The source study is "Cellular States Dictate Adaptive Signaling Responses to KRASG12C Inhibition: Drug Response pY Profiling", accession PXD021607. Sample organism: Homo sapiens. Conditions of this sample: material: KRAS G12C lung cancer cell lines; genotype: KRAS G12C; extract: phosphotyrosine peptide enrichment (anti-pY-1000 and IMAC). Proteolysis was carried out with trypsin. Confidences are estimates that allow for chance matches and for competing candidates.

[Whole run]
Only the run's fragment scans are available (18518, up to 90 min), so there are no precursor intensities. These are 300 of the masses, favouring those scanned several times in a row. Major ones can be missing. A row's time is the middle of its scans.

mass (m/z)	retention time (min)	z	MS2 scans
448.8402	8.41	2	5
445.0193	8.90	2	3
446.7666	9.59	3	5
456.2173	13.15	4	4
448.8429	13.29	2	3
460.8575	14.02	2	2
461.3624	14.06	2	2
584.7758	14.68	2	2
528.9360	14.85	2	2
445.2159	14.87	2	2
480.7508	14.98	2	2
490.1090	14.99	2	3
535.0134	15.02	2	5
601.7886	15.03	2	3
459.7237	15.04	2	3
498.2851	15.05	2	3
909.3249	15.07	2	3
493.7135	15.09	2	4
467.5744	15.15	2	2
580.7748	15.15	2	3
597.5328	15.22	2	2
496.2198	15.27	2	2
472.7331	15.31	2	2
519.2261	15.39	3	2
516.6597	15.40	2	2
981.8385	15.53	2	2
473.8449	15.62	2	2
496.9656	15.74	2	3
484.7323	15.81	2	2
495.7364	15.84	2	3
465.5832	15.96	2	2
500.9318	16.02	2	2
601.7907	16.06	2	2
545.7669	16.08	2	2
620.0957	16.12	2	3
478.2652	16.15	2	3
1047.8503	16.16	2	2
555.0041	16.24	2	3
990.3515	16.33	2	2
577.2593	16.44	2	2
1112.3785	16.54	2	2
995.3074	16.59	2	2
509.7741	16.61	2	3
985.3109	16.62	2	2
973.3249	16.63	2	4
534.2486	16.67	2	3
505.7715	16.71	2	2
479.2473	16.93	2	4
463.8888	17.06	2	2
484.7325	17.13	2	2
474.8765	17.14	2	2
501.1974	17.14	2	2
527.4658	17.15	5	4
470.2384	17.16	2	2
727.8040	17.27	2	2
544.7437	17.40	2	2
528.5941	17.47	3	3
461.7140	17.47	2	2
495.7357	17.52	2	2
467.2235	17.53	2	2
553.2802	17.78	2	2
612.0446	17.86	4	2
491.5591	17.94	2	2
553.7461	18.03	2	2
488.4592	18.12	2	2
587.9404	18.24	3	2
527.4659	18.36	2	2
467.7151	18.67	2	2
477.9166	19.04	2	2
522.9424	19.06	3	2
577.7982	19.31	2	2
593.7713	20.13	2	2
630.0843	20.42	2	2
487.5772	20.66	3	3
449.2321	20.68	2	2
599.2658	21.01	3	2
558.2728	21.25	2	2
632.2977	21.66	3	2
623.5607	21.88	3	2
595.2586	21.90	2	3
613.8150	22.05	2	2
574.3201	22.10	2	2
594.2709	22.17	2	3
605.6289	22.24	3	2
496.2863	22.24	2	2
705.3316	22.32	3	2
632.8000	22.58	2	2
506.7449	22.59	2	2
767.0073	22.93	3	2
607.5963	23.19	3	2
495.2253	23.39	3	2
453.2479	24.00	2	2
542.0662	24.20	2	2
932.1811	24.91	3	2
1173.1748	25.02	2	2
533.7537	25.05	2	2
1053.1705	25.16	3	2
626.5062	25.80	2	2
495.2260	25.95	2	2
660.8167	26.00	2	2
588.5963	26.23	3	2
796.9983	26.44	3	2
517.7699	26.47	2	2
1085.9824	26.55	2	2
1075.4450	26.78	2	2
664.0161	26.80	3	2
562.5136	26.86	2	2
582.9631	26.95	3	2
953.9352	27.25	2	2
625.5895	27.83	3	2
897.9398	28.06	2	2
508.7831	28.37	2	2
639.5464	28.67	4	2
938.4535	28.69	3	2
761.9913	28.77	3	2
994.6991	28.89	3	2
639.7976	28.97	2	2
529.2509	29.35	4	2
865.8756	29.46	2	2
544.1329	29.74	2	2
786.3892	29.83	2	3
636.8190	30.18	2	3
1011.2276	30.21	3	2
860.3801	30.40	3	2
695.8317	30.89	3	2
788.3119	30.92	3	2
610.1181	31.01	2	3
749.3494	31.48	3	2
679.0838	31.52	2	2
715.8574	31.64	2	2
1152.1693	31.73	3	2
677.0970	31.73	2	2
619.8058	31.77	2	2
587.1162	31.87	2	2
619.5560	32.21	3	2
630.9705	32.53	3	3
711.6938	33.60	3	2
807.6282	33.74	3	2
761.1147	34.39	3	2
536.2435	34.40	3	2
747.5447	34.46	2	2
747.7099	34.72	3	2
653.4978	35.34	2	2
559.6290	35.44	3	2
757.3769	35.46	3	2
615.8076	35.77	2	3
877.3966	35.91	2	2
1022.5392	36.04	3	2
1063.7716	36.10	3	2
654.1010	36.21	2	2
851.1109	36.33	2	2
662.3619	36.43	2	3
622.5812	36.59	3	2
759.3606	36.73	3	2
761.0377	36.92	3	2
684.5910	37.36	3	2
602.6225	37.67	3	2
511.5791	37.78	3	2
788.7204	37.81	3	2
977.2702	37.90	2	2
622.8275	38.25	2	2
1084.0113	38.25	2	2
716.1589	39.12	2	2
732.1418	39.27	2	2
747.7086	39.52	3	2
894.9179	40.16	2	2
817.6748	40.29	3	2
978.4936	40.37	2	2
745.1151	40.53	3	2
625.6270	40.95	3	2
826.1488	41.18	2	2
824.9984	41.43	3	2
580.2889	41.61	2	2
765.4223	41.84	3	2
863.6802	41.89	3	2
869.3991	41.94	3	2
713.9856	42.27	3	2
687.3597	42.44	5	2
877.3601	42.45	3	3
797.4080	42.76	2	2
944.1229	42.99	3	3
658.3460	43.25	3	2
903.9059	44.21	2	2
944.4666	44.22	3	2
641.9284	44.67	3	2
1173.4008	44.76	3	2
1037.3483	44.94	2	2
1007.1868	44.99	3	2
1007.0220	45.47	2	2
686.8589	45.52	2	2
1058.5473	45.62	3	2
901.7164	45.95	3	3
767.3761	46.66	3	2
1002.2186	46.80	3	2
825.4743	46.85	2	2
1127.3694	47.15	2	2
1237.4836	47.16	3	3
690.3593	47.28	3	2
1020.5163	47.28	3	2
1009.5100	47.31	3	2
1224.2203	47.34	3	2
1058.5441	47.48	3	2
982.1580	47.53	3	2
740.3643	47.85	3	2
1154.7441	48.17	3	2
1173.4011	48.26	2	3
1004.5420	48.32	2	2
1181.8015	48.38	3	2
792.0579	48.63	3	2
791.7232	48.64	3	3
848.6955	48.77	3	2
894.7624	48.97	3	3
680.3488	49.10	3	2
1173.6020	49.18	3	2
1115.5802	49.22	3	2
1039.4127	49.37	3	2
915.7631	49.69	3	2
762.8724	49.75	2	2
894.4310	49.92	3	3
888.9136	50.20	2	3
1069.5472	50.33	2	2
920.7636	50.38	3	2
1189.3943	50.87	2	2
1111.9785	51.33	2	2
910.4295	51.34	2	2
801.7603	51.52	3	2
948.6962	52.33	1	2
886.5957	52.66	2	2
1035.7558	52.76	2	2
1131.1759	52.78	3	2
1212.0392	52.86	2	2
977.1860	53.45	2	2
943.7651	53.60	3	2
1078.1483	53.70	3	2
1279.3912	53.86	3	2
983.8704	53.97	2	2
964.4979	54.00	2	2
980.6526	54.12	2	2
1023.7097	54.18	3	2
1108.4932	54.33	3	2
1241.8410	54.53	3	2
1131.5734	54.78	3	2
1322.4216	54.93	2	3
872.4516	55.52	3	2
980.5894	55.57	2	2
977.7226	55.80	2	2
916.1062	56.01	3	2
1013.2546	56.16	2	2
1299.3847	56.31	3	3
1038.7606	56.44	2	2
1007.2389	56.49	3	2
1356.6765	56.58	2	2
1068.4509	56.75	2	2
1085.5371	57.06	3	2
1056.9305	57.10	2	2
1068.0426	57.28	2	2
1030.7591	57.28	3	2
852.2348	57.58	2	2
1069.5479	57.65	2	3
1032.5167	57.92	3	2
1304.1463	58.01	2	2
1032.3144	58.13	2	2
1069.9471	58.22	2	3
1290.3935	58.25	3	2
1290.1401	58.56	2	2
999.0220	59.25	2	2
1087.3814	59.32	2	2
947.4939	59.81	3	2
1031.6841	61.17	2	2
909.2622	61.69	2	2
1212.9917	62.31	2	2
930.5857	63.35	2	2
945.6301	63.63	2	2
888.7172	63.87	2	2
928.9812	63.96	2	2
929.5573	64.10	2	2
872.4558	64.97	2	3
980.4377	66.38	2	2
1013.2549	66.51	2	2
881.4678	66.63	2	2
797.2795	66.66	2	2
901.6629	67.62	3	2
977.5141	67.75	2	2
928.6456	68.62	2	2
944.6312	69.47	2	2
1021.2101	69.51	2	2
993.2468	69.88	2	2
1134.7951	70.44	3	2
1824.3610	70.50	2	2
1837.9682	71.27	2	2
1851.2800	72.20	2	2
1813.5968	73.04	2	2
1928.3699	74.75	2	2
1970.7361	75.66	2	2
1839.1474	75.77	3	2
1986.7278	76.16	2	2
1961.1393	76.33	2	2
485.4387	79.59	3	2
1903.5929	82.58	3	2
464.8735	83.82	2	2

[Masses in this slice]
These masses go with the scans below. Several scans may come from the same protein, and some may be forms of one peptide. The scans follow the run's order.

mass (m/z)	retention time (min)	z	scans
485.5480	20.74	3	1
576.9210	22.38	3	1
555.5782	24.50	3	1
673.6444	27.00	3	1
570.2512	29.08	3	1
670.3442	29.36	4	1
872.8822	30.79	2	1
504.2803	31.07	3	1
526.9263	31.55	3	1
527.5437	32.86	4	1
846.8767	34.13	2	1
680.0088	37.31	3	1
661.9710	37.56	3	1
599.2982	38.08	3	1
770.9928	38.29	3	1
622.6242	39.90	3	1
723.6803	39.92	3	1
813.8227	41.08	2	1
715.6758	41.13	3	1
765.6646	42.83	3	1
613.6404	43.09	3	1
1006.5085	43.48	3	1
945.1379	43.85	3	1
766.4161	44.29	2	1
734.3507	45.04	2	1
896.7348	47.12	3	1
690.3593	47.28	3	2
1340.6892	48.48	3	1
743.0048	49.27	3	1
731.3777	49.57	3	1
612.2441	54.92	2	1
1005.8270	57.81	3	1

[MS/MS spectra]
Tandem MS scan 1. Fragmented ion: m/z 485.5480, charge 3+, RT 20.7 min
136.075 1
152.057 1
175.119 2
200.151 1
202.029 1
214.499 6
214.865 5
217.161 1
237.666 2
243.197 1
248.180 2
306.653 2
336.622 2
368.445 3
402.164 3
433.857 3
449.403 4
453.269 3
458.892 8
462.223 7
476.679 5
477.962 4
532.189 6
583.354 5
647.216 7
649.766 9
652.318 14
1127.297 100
Proposed peptides:
#1 [+229.1629]-GYSDRDGY[+79.9663]GR: 0.90
Source protein: RNA-binding motif protein, X chromosome (RBMX, P38159)
Peak labels: 175.119 y1, 532.189 y4, 647.216 y5, 402.164 y6^2+, 652.318 b4, 462.223 b6^2+, 136.075 imm(Y)

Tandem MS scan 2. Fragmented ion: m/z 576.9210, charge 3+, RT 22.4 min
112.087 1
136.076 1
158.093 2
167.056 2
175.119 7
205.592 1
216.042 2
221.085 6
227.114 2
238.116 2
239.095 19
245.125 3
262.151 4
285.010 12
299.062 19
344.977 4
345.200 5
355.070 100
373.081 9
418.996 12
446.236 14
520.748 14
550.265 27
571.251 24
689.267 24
Proposed peptides:
#1 [+229.1629]-DSYSSRDY[+79.9663]PSSR: 0.80
#2 none of these: 0.20
Source protein: RNA-binding motif protein, X chromosome (RBMX, P38159) (or a close relative), if the peptide is right
Peak labels: 175.119 y1, 262.151 y2, 446.236 y4, 689.267 y5, 345.200 b1, 520.748 b7^2+, 158.093 y1-NH3, 245.125 y2-NH3, 112.087 imm(R-NH3), 136.076 imm(Y), 216.042 imm(Y(ph))

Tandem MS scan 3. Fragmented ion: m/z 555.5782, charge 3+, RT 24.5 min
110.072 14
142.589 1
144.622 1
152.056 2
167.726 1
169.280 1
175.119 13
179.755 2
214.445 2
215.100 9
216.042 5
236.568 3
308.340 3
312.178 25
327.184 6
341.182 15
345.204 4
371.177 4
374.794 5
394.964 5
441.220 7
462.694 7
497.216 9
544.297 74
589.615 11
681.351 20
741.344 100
Proposed peptides:
#1 [+229.1629]-DAQHY[+79.9663]GGWEHR: 0.99
Source protein: Neutral alpha-glucosidase AB (GANAB, Q14697)
Peak labels: 175.119 y1, 312.178 y2, 441.220 y3, 741.344 y6, 371.177 y6^2+, 544.297 b3, 681.351 b4, 341.182 b4^2+, 462.694 b5^2+, 110.072 imm(H), 216.042 imm(Y(ph))

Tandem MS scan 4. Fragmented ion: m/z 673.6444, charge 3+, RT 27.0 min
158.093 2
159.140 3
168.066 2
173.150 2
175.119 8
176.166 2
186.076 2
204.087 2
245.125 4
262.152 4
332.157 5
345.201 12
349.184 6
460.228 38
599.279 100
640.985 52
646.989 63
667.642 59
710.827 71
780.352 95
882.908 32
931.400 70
Proposed peptides:
#1 [+229.1629]-DDGY[+79.9663]STK[+229.1629]DSYSSR: 0.95
Source protein: RNA-binding motif protein, X chromosome (RBMX, P38159) (or a close relative)
Peak labels: 175.119 y1, 262.152 y2, 349.184 y3, 599.279 y5, 780.352 y11^2+, 345.201 b1, 460.228 b2, 710.827 b8^2+, 158.093 y1-NH3, 245.125 y2-NH3, 332.157 y3-NH3, 640.985 precursor-H3PO4^3+, 667.642 precursor-H2O^3+

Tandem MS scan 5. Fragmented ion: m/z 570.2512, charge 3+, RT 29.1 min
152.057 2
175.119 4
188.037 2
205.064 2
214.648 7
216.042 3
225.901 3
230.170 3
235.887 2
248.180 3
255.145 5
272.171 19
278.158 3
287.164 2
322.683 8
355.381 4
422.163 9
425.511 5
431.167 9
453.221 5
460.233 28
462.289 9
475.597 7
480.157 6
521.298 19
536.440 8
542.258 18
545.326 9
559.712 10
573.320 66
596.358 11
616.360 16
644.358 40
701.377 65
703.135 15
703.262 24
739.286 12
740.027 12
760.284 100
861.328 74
Proposed peptides:
#1 [+229.1629]-GASQAGM[+15.9949]TGY[+79.9663]GMPR: 0.99
Source protein: Transgelin-2 (TAGLN2, P37802) (or a close relative)
Peak labels: 175.119 y1, 272.171 y2, 460.233 y4, 703.262 y5, 760.284 y6, 861.328 y7, 431.167 y7^2+, 573.320 b4, 644.358 b5, 701.377 b6, 255.145 y2-NH3, 422.163 y7-H2O^2+, 559.712 y10-H2O^2+, 545.326 a4, 616.360 a5, 205.064 internal GM[+15.9949], 216.042 imm(Y(ph)), 230.170 whole tag

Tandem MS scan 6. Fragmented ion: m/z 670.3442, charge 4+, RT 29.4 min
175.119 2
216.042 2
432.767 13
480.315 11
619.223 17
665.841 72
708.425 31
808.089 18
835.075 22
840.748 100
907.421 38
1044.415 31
Proposed peptides:
#1 [+229.1629]-IHIDRGPEEK[+229.1629]PAQESNY[+79.9663]R picked at isotope +1: 0.90
Source protein: Sodium-dependent phosphate transporter 2 (SLC20A2, Q08357)
Peak labels: 175.119 y1, 619.223 y4, 1044.415 y8, 907.421 y13^2+, 480.315 b2, 708.425 b4, 432.767 b5^2+, 665.841 precursor-NH3^4+, 216.042 imm(Y(ph))

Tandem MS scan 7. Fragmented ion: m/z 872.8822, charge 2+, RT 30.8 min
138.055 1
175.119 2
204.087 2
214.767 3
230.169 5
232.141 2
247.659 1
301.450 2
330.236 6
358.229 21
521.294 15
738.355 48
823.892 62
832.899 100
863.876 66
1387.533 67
Proposed peptides:
#1 [+229.1629]-QYAGY[+79.9663]DYSQQGR: 0.90
Source protein: Protein YIPF5 (YIPF5, Q969M3)
Peak labels: 175.119 y1, 232.141 y2, 738.355 y6, 1387.533 y11, 358.229 b1, 521.294 b2, 330.236 a1, 823.892 precursor-H3PO4^2+, 863.876 precursor-H2O^2+, 230.169 whole tag

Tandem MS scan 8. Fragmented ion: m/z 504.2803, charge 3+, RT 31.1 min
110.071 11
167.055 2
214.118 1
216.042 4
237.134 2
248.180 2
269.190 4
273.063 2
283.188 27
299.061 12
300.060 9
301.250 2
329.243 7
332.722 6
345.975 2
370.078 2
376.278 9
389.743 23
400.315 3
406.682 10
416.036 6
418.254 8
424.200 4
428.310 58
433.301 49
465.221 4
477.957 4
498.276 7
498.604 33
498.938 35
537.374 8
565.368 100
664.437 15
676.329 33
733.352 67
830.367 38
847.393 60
Proposed peptides:
#1 [+229.1629]-VVHVNGY[+79.9663]GK[+229.1629]: 0.99
Source protein: Dihydrolipoyl dehydrogenase, mitochondrial (DLD, P09622)
Peak labels: 376.278 y1, 433.301 y2, 676.329 y3, 733.352 y4, 847.393 y5, 424.200 y5^2+, 329.243 b1, 428.310 b2, 565.368 b3, 283.188 b3^2+, 664.437 b4, 332.722 b4^2+, 389.743 b5^2+, 418.254 b6^2+, 830.367 y5-NH3, 465.221 y6-NH3^2+, 400.315 a2, 537.374 a3, 498.276 precursor-H2O^3+, 498.604 precursor-NH3^3+, 214.118 internal VN, 237.134 internal VH, 110.071 imm(H), 216.042 imm(Y(ph)), 498.938 precursor-NH3^3+ M+1

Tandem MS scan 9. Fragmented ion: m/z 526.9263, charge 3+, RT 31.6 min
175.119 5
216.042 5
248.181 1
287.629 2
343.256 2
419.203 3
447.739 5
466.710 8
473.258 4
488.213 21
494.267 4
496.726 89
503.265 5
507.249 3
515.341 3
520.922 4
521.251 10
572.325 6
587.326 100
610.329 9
Proposed peptides:
#1 [+229.1629]-LEDFRDY[+79.9663]RR: 0.90
Source protein: Alpha-actinin-1 (ACTN1, P12814) (or a close relative)
Peak labels: 175.119 y1, 287.629 y3^2+, 496.726 y6^2+, 343.256 b1, 587.326 b3, 503.265 b6^2+, 488.213 y6-NH3^2+, 494.267 precursor-H3PO4^3+, 520.922 precursor-H2O^3+, 521.251 precursor-NH3^3+, 419.203 internal DFR, 216.042 imm(Y(ph))

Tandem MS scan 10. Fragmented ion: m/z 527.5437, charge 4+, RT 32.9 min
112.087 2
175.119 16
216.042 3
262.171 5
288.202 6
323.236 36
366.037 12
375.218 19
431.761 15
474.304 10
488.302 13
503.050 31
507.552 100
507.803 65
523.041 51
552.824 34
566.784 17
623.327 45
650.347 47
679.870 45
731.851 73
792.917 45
Proposed peptides:
#1 [+229.1629]-HRPELIEY[+79.9663]DK[+229.1629]LR: 0.99
Source protein: Alpha-actinin-4 (ACTN4, O43707)
Peak labels: 175.119 y1, 288.202 y2, 323.236 y3^2+, 566.784 y6^2+, 623.327 y7^2+, 679.870 y8^2+, 792.917 y10^2+, 262.171 b2^2+, 375.218 b4^2+, 431.761 b5^2+, 488.302 b6^2+, 552.824 b7^2+, 731.851 b9^2+, 503.050 precursor-H3PO4^4+, 523.041 precursor-H2O^4+, 112.087 imm(R-NH3), 216.042 imm(Y(ph))

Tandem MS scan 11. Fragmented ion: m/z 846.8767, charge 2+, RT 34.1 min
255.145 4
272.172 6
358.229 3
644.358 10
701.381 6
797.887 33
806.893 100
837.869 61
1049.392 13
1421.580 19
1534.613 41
Against scan 5, this peptide measures about 15.99 Da lighter. Shared peaks include scan 5's b5, b6 and y2.
Proposed peptides:
#1 [+229.1629]-GASQAGMTGY[+79.9663]GMPR: 0.85
#2 none of these: 0.15
Source protein: Transgelin-2 (TAGLN2, P37802) (or a close relative)
Peak labels: 272.172 y2, 1049.392 y9, 358.229 b2, 644.358 b5, 701.381 b6, 1421.580 b12, 255.145 y2-NH3, 797.887 precursor-H3PO4^2+, 837.869 precursor-H2O^2+

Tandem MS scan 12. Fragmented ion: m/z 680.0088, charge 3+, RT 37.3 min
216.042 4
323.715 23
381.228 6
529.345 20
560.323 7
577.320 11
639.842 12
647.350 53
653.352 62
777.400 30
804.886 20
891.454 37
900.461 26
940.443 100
Proposed peptides:
#1 [+229.1629]-AEFAEY[+79.9663]ASVDRNK[+229.1629]: 0.85
#2 none of these: 0.15
Source protein: Phosphoprotein associated with glycosphingolipid-enriched microdomains 1 (PAG1, Q9NWQ8)
Peak labels: 323.715 y3^2+, 381.228 y4^2+, 804.886 y11^2+, 577.320 b3, 777.400 b5, 647.350 precursor-H3PO4^3+, 216.042 imm(Y(ph))

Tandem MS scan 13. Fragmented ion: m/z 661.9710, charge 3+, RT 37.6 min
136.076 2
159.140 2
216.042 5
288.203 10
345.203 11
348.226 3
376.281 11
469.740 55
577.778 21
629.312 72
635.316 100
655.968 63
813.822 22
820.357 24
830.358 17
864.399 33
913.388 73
Proposed peptides:
#1 [+229.1629]-DIY[+79.9663]ETDYY[+79.9663]RK[+229.1629]: 0.55
#2 [+229.1629]-DIY[+79.9663]ETDY[+79.9663]YRK[+229.1629]: 0.35
Localization is not certain.
Source protein: Insulin-like growth factor 1 receptor (IGF1R, P08069) (or a close relative)
Peak labels for the first candidate: 376.281 y1, 469.740 y4^2+, 577.778 y6^2+, 820.357 y9^2+, 830.358 b4, 913.388 b5-H2O, 629.312 precursor-H3PO4^3+, 655.968 precursor-H2O^3+, 136.076 imm(Y), 216.042 imm(Y(ph))

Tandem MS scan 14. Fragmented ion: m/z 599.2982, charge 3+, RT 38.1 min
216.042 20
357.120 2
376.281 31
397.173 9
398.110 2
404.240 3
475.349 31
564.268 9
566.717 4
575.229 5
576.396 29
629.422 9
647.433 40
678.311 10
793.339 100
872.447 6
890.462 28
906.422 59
Proposed peptides:
#1 [+229.1629]-SSC[+57.0215]NDLY[+79.9663]ATVK[+229.1629]: 0.99
Source protein: Phosphoprotein associated with glycosphingolipid-enriched microdomains 1 (PAG1, Q9NWQ8)
Peak labels: 376.281 y1, 475.349 y2, 576.396 y3, 647.433 y4, 890.462 y5, 404.240 b2, 564.268 b3, 678.311 b4, 793.339 b5, 906.422 b6, 629.422 y4-H2O, 872.447 y5-H2O, 357.120 internal LY[+79.9663], 216.042 imm(Y(ph))

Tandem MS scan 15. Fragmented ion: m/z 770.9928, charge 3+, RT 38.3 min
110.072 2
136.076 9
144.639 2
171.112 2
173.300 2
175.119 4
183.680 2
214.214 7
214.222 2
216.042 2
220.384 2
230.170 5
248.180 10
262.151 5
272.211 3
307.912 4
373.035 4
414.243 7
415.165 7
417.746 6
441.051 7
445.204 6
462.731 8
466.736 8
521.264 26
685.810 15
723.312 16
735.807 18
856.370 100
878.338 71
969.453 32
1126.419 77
Proposed peptides:
#1 [+229.1629]-GSM[+15.9949]YDGLADNYNY[+79.9663]GTTSR picked at isotope +1: 0.70
#2 [+229.1629]-GSM[+15.9949]YDGLADNY[+79.9663]NYGTTSR picked at isotope +1: 0.15
Localization is not certain.
Source protein: Plakophilin-1 (PKP1, Q13835)
Peak labels for the first candidate: 175.119 y1, 262.151 y2, 878.338 y7, 856.370 b6, 969.453 b7, 171.112 internal GL, 136.076 imm(Y), 216.042 imm(Y(ph)), 230.170 whole tag

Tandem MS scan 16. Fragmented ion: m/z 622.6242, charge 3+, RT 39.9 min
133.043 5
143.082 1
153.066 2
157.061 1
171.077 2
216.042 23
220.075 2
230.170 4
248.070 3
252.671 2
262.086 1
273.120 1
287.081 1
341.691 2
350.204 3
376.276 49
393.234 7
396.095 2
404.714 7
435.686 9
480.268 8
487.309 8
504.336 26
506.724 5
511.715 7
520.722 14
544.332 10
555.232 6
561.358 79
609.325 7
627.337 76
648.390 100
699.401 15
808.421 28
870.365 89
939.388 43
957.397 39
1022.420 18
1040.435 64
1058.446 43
Proposed peptides:
#1 [+229.1629]-YSFY[+79.9663]STC[+57.0215]SGQK[+229.1629]: 0.99
Source protein: Plakophilin-1 (PKP1, Q13835)
Peak labels: 376.276 y1, 504.336 y2, 252.671 y2^2+, 561.358 y3, 648.390 y4, 808.421 y5, 404.714 y5^2+, 393.234 b1, 480.268 b2, 627.337 b3, 870.365 b4, 957.397 b5, 1058.446 b6, 487.309 y2-NH3, 544.332 y3-NH3, 609.325 b3-H2O, 939.388 b5-H2O, 1040.435 b6-H2O, 220.075 internal C[+57.0215]S-CO, 248.070 internal C[+57.0215]S, 262.086 internal TC[+57.0215], 273.120 internal SGQ, 133.043 imm(C(cam)), 216.042 imm(Y(ph)), 230.170 whole tag

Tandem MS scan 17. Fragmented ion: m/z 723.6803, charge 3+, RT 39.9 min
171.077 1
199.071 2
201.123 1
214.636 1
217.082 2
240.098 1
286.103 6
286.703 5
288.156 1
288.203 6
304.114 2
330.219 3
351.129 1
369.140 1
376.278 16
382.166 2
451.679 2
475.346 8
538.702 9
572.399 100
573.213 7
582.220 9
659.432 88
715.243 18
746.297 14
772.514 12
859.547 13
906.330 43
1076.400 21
Proposed peptides:
#1 [+229.1629]-DY[+79.9663]TGC[+57.0215]STSESLSPVK[+229.1629]: 0.99
Source protein: Myelin protein zero-like protein 1 (MPZL1, O95297)
Peak labels: 376.278 y1, 475.346 y2, 572.399 y3, 286.703 y3^2+, 659.432 y4, 330.219 y4^2+, 772.514 y5, 859.547 y6, 746.297 b4, 906.330 b5, 1076.400 b7-H2O, 199.071 internal SE-H2O, 201.123 internal SL, 217.082 internal SE, 286.103 internal SES-H2O, 288.156 internal SLS, 304.114 internal SES

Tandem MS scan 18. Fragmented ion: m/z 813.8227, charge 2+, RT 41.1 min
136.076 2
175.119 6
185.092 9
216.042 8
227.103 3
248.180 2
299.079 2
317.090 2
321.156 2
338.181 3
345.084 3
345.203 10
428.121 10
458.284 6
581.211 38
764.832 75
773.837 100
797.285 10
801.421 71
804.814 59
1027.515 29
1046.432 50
Proposed peptides:
#1 [+229.1629]-DIY[+79.9663]ETDY[+79.9663]YR: 0.95
Source protein: Insulin-like growth factor 1 receptor (IGF1R, P08069) (or a close relative)
Peak labels: 175.119 y1, 338.181 y2, 581.211 y3, 797.285 y5, 345.203 b1, 458.284 b2, 1046.432 b6, 321.156 y2-NH3, 764.832 precursor-H3PO4^2+, 804.814 precursor-H2O^2+, 136.076 imm(Y), 216.042 imm(Y(ph))

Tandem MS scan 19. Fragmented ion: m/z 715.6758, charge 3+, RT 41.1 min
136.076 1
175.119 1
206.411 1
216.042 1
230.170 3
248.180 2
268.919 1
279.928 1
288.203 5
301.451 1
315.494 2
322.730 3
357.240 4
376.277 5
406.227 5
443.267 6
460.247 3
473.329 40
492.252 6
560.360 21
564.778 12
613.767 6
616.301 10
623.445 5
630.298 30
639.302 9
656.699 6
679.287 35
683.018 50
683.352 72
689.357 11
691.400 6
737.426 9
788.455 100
Proposed peptides:
#1 [+229.1629]-K[+229.1629]GS[+79.9663]GDY[+79.9663]MPMSPK[+229.1629]: 0.99
Source protein: Insulin receptor substrate 1 (IRS1, P35568)
Peak labels: 376.277 y1, 473.329 y2, 560.360 y3, 691.400 y4, 788.455 y5, 460.247 y6^2+, 322.730 b2^2+, 406.227 b3^2+, 492.252 b5^2+, 613.767 b6^2+, 679.287 b7^2+, 357.240 b3-H3PO4^2+, 443.267 b5-H3PO4^2+, 564.778 b6-H3PO4^2+, 630.298 b7-H3PO4^2+, 683.018 precursor-H3PO4^3+, 136.076 imm(Y), 216.042 imm(Y(ph)), 230.170 whole tag, 683.352 precursor-H3PO4^3+ M+1

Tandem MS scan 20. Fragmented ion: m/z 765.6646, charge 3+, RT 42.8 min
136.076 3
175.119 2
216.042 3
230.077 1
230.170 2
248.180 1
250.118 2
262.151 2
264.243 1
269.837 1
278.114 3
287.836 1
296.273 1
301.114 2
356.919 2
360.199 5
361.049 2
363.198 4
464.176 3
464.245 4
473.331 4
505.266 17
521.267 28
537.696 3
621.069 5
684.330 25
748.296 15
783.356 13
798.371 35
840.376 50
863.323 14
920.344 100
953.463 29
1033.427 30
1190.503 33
Proposed peptides:
#1 [+229.1629]-GSMY[+79.9663]DGLADNYNYGTTSR picked at isotope +1: 0.98
Source protein: Plakophilin-1 (PKP1, Q13835)
Peak labels: 175.119 y1, 262.151 y2, 363.198 y3, 464.245 y4, 521.267 y5, 684.330 y6, 798.371 y7, 1190.503 y10, 505.266 b3, 748.296 b4, 863.323 b5, 920.344 b6, 1033.427 b7, 230.077 internal DN, 250.118 internal NY-CO, 278.114 internal NY, 301.114 internal ADN, 464.176 internal ADNY, 136.076 imm(Y), 216.042 imm(Y(ph)), 230.170 whole tag

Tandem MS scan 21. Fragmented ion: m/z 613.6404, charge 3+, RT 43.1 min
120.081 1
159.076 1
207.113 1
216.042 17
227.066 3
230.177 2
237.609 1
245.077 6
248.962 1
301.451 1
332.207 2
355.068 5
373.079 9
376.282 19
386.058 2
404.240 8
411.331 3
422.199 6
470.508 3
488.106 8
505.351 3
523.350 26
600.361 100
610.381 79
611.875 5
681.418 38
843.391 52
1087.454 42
Proposed peptides:
#1 [+229.1629]-SSPVY[+79.9663]EDAASFK[+229.1629]: 0.99
Source protein: Src substrate cortactin (CTTN, Q14247)
Peak labels: 376.282 y1, 523.350 y2, 610.381 y3, 681.418 y4, 404.240 b2, 600.361 b4, 843.391 b5, 1087.454 b7, 332.207 y4-H2O^2+, 159.076 internal AS, 227.066 internal ED-H2O, 245.077 internal ED, 120.081 imm(F), 216.042 imm(Y(ph))

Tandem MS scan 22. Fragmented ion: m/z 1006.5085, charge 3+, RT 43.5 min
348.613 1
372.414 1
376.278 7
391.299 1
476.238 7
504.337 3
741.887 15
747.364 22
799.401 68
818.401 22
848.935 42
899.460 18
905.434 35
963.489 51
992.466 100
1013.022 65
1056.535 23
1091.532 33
Proposed peptides:
#1 [+229.1629]-MDK[+229.1629]NASTFEDVTQVSSAY[+79.9663]QK[+229.1629] picked at isotope +1: 0.99
Source protein: Src substrate cortactin (CTTN, Q14247)
Peak labels: 376.278 y1, 504.337 y2, 747.364 y3, 818.401 y4, 905.434 y5, 992.466 y6, 1091.532 y7, 476.238 b2, 741.887 b9^2+, 799.401 b10^2+, 848.935 b11^2+, 899.460 b12^2+, 963.489 b13^2+, 1013.022 b14^2+, 1056.535 b15^2+

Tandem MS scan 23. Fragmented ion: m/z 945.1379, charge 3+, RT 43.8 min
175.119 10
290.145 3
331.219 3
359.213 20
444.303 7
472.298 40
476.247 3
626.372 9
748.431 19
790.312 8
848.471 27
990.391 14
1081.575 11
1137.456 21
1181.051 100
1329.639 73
Proposed peptides:
#1 [+229.1629]-ELPGPQTEGK[+229.1629]AEFAEY[+79.9663]ASVDR picked at isotope +1: 0.99
Source protein: Phosphoprotein associated with glycosphingolipid-enriched microdomains 1 (PAG1, Q9NWQ8)
Peak labels: 175.119 y1, 290.145 y2, 476.247 y4, 790.312 y6, 990.391 y8, 1137.456 y9, 1181.051 y19^2+, 359.213 b1, 472.298 b2, 626.372 b4, 1081.575 b8, 748.431 b10^2+, 848.471 b12^2+, 1329.639 b20^2+, 331.219 a1, 444.303 a2

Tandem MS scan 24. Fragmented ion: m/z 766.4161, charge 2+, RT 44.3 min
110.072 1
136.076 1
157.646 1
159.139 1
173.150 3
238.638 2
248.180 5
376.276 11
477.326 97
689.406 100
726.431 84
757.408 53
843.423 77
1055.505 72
Proposed peptides: no confident match

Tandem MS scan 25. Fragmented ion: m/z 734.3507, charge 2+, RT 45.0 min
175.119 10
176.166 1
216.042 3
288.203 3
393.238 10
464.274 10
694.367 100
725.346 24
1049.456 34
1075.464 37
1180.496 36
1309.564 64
Proposed peptides:
#1 [+229.1629]-YAGEVY[+79.9663]GMIR: 0.99
Source protein: Phosphatidylinositol 4-kinase alpha (PI4KA, P42356)
Peak labels: 175.119 y1, 288.203 y2, 1075.464 y9, 393.238 b1, 464.274 b2, 1049.456 b7, 1180.496 b8, 725.346 precursor-H2O^2+, 216.042 imm(Y(ph))

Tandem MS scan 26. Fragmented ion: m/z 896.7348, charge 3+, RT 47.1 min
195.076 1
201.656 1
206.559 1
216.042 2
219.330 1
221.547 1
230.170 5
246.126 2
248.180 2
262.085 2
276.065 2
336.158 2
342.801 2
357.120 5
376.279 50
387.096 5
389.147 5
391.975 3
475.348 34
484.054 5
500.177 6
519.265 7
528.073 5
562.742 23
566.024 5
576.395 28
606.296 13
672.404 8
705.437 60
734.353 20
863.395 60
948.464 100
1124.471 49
Proposed peptides:
#1 [+229.1629]-DSSSQENM[+15.9949]VEDC[+57.0215]LY[+79.9663]ETVK[+229.1629]: 0.99
Source protein: Phosphoprotein associated with glycosphingolipid-enriched microdomains 1 (PAG1, Q9NWQ8)
Peak labels: 376.279 y1, 475.348 y2, 576.395 y3, 705.437 y4, 948.464 y5, 519.265 b3, 606.296 b4, 734.353 b5, 863.395 b6, 1124.471 b8, 262.085 internal NM[+15.9949], 276.065 internal DC[+57.0215], 357.120 internal LY[+79.9663], 216.042 imm(Y(ph)), 230.170 whole tag

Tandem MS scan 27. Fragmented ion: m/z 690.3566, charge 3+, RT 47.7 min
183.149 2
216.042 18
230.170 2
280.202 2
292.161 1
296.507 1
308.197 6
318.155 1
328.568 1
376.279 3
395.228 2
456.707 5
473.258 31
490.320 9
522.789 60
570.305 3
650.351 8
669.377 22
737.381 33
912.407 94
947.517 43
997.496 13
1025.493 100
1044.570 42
Proposed peptides:
#1 [+229.1629]-QDPVY[+79.9663]IPPISC[+57.0215]NK[+229.1629]: 0.99
Source protein: Plakophilin-1 (PKP1, Q13835)
Peak labels: 376.279 y1, 490.320 y2, 650.351 y3, 737.381 y4, 947.517 y6, 1044.570 y7, 522.789 y7^2+, 473.258 b2, 570.305 b3, 669.377 b4, 912.407 b5, 1025.493 b6, 997.496 a6, 308.197 internal IPP, 395.228 internal PPIS, 216.042 imm(Y(ph)), 230.170 whole tag

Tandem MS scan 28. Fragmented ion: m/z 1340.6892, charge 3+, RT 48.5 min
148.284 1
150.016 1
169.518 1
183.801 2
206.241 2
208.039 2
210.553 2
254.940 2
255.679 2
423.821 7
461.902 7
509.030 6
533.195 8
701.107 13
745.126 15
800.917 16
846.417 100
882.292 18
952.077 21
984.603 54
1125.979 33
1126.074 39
Proposed peptides:
#1 [+229.1629]-SREEDPTLTEEEISAMY[+79.9663]SSVNK[+229.1629]PGQLVNK[+229.1629] picked at isotope +1: 0.20
#2 [+229.1629]-SREEDPTLTEEEIS[+79.9663]AMYSSVNK[+229.1629]PGQLVNK[+229.1629] picked at isotope +1: 0.05
#3 [+229.1629]-SREEDPT[+79.9663]LTEEEISAMYSSVNK[+229.1629]PGQLVNK[+229.1629] picked at isotope +1: 0.05
#4 [+229.1629]-SREEDPTLTEEEISAMYS[+79.9663]SVNK[+229.1629]PGQLVNK[+229.1629] picked at isotope +1: 0.05
#5 none of these: 0.65
Localization is not certain.
Source protein: Phosphoprotein associated with glycosphingolipid-enriched microdomains 1 (PAG1, Q9NWQ8), if the peptide is right
Peak labels for the first candidate: 984.603 y7, 846.417 b5

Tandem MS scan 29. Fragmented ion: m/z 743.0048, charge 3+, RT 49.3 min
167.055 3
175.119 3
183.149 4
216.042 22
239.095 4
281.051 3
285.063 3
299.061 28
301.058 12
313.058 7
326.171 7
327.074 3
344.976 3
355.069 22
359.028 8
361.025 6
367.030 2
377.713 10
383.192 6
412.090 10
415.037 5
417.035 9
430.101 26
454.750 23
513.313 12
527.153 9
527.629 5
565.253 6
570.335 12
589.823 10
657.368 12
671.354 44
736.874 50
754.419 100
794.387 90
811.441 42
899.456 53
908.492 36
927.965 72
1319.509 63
Proposed peptides:
#1 [+42.0106]-SY[+79.9663]GPLDMYRNPGPSGPQLR: 0.99
Source protein: Syntaxin-12 (STX12, Q86Y82)
Peak labels: 175.119 y1, 513.313 y4, 570.335 y5, 657.368 y6, 754.419 y7, 377.713 y7^2+, 811.441 y8, 908.492 y9, 454.750 y9^2+, 589.823 y11^2+, 671.354 y12^2+, 736.874 y13^2+, 794.387 y14^2+, 899.456 y16^2+, 927.965 y17^2+, 430.101 b3, 527.153 b4, 1319.509 b10, 355.069 b2-H2O, 412.090 b3-H2O, 301.058 internal Y[+79.9663]G, 326.171 internal PLD, 383.192 internal GPLD, 565.253 internal MYRN, 216.042 imm(Y(ph))

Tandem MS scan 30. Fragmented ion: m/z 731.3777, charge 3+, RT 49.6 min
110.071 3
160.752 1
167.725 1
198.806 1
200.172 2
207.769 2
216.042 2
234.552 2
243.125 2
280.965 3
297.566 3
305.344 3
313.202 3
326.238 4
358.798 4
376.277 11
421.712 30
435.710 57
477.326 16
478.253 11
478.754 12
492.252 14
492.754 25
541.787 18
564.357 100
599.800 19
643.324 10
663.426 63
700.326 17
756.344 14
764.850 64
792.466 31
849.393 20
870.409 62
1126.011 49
Proposed peptides:
#1 [+229.1629]-LFY[+79.9663]HIVDSDEVSTK[+229.1629] picked at isotope +1: 0.99
Source protein: Structural maintenance of chromosomes protein 3 (SMC3, Q9UQE7)
Peak labels: 376.277 y1, 477.326 y2, 564.357 y3, 663.426 y4, 792.466 y5, 870.409 b4, 435.710 b4^2+, 492.252 b5^2+, 541.787 b6^2+, 700.326 b9^2+, 764.850 b10^2+, 110.071 imm(H), 216.042 imm(Y(ph)), 492.754 b5^2+ M+1

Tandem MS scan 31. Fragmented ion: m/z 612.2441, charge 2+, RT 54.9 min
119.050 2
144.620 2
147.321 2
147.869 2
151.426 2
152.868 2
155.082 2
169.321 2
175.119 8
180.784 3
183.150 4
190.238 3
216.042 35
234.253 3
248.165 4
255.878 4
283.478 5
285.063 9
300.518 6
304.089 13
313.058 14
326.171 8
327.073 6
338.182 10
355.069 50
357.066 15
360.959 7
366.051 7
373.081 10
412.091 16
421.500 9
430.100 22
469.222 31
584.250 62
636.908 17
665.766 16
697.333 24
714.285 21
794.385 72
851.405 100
Proposed peptides:
#1 [+42.0106]-SY[+79.9663]GPLDMYR: 0.99
Source protein: Syntaxin-12 (STX12, Q86Y82)
Peak labels: 175.119 y1, 338.182 y2, 469.222 y3, 584.250 y4, 697.333 y5, 794.385 y6, 851.405 y7, 373.081 b2, 430.100 b3, 355.069 b2-H2O, 412.091 b3-H2O, 155.082 internal GP, 326.171 internal PLD, 216.042 imm(Y(ph))

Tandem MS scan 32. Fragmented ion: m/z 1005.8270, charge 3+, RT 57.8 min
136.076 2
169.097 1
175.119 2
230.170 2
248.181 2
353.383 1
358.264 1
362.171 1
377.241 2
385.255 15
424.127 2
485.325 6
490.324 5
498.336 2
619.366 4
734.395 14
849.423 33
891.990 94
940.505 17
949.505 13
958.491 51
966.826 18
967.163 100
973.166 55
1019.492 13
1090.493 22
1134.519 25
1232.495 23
Proposed peptides:
#1 [+229.1629]-FLEDDTS[+79.9663]DPTY[+79.9663]TSALGGK[+229.1629]IPIR picked at isotope +1: 0.55
#2 [+229.1629]-FLEDDT[+79.9663]SDPTY[+79.9663]TSALGGK[+229.1629]IPIR picked at isotope +1: 0.35
Localization is not certain.
Source protein: Ephrin type-B receptor 2 (EPHB2, P29323)
Peak labels for the first candidate: 175.119 y1, 385.255 y3, 498.336 y4, 485.325 y7^2+, 891.990 y14^2+, 949.505 y15^2+, 377.241 b1, 490.324 b2, 619.366 b3, 734.395 b4, 849.423 b5, 1232.495 b8, 940.505 y15-H2O^2+, 1019.492 b7-H3PO4, 1134.519 b8-H3PO4, 136.076 imm(Y), 230.170 whole tag

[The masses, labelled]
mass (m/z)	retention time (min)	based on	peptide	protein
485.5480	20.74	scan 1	[+229.1629]-GYSDRDGY[+79.9663]GR	RBMX
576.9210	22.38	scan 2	[+229.1629]-DSYSSRDY[+79.9663]PSSR (uncertain)	RBMX (or a close relative), if the peptide is right
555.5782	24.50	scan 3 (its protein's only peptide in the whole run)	[+229.1629]-DAQHY[+79.9663]GGWEHR	GANAB (rests on one peptide)
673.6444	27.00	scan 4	[+229.1629]-DDGY[+79.9663]STK[+229.1629]DSYSSR	RBMX (or a close relative)
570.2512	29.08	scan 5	[+229.1629]-GASQAGM[+15.9949]TGY[+79.9663]GMPR	TAGLN2 (or a close relative)
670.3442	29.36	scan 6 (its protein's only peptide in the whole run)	[+229.1629]-IHIDRGPEEK[+229.1629]PAQESNY[+79.9663]R picked at isotope +1	SLC20A2 (rests on one peptide)
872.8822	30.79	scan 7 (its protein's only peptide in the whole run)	[+229.1629]-QYAGY[+79.9663]DYSQQGR	YIPF5 (rests on one peptide)
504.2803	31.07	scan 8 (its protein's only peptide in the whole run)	[+229.1629]-VVHVNGY[+79.9663]GK[+229.1629]	DLD (rests on one peptide)
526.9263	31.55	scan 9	[+229.1629]-LEDFRDY[+79.9663]RR	ACTN1 (or a close relative)
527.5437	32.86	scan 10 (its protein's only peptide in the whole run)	[+229.1629]-HRPELIEY[+79.9663]DK[+229.1629]LR	ACTN4 (rests on one peptide)
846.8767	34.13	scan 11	[+229.1629]-GASQAGMTGY[+79.9663]GMPR	TAGLN2 (or a close relative)
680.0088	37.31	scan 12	[+229.1629]-AEFAEY[+79.9663]ASVDRNK[+229.1629]	PAG1
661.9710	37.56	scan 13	[+229.1629]-DIY[+79.9663]ETDYY[+79.9663]RK[+229.1629] (site uncertain)	IGF1R (or a close relative)
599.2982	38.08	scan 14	[+229.1629]-SSC[+57.0215]NDLY[+79.9663]ATVK[+229.1629]	PAG1
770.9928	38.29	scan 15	[+229.1629]-GSM[+15.9949]YDGLADNYNY[+79.9663]GTTSR picked at isotope +1 (site uncertain)	PKP1
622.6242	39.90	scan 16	[+229.1629]-YSFY[+79.9663]STC[+57.0215]SGQK[+229.1629]	PKP1
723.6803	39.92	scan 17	[+229.1629]-DY[+79.9663]TGC[+57.0215]STSESLSPVK[+229.1629]	MPZL1
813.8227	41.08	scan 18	[+229.1629]-DIY[+79.9663]ETDY[+79.9663]YR	IGF1R (or a close relative)
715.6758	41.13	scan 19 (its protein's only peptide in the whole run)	[+229.1629]-K[+229.1629]GS[+79.9663]GDY[+79.9663]MPMSPK[+229.1629]	IRS1 (rests on one peptide)
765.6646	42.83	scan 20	[+229.1629]-GSMY[+79.9663]DGLADNYNYGTTSR picked at isotope +1	PKP1
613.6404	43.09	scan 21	[+229.1629]-SSPVY[+79.9663]EDAASFK[+229.1629]	CTTN
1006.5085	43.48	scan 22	[+229.1629]-MDK[+229.1629]NASTFEDVTQVSSAY[+79.9663]QK[+229.1629] picked at isotope +1	CTTN
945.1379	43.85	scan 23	[+229.1629]-ELPGPQTEGK[+229.1629]AEFAEY[+79.9663]ASVDR picked at isotope +1	PAG1
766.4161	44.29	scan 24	unlabelled	-
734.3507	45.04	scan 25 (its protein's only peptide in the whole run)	[+229.1629]-YAGEVY[+79.9663]GMIR	PI4KA (rests on one peptide)
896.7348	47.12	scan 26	[+229.1629]-DSSSQENM[+15.9949]VEDC[+57.0215]LY[+79.9663]ETVK[+229.1629]	PAG1
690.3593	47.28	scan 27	[+229.1629]-QDPVY[+79.9663]IPPISC[+57.0215]NK[+229.1629]	PKP1
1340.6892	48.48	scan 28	[+229.1629]-SREEDPTLTEEEISAMY[+79.9663]SSVNK[+229.1629]PGQLVNK[+229.1629] picked at isotope +1 (only a guess)	PAG1, if the peptide is right
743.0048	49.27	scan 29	[+42.0106]-SY[+79.9663]GPLDMYRNPGPSGPQLR	STX12
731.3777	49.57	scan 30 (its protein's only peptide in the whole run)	[+229.1629]-LFY[+79.9663]HIVDSDEVSTK[+229.1629] picked at isotope +1	SMC3 (rests on one peptide)
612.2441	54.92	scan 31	[+42.0106]-SY[+79.9663]GPLDMYR	STX12
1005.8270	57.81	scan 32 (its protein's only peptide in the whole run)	[+229.1629]-FLEDDTS[+79.9663]DPTY[+79.9663]TSALGGK[+229.1629]IPIR picked at isotope +1 (site uncertain)	EPHB2 (rests on one peptide)

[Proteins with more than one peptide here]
- Scans 1 and 4: 2 peptides of RNA-binding motif protein, X chromosome (RBMX, P38159). These scans cover residues 211-223 and 259-268 of its 391 residues. 1 of the peptides could also come from a close relative. Scan 2 may belong here too.
- Scans 12, 14, 23 and 26: 4 peptides of Phosphoprotein associated with glycosphingolipid-enriched microdomains 1 (PAG1, Q9NWQ8). These scans cover residues 168-185, 212-234 and 353-363 of its 432 residues. Scan 28 may belong here too.
- Scans 13 and 18: 2 peptides of Insulin-like growth factor 1 receptor (IGF1R, P08069). These scans cover residues 1159-1168 of its 1367 residues. Each could also come from a close relative.
- Scans 15, 16, 20 and 27: 3 peptides of Plakophilin-1 (PKP1, Q13835). These scans cover residues 68-85, 184-194 and 210-222 of its 747 residues.
- Scans 21 and 22: 2 peptides of Src substrate cortactin (CTTN, Q14247). These scans cover residues 317-336 and 417-428 of its 550 residues.
- Scans 29 and 31: 2 peptides of Syntaxin-12 (STX12, Q86Y82). These scans cover residues 2-20 of its 276 residues.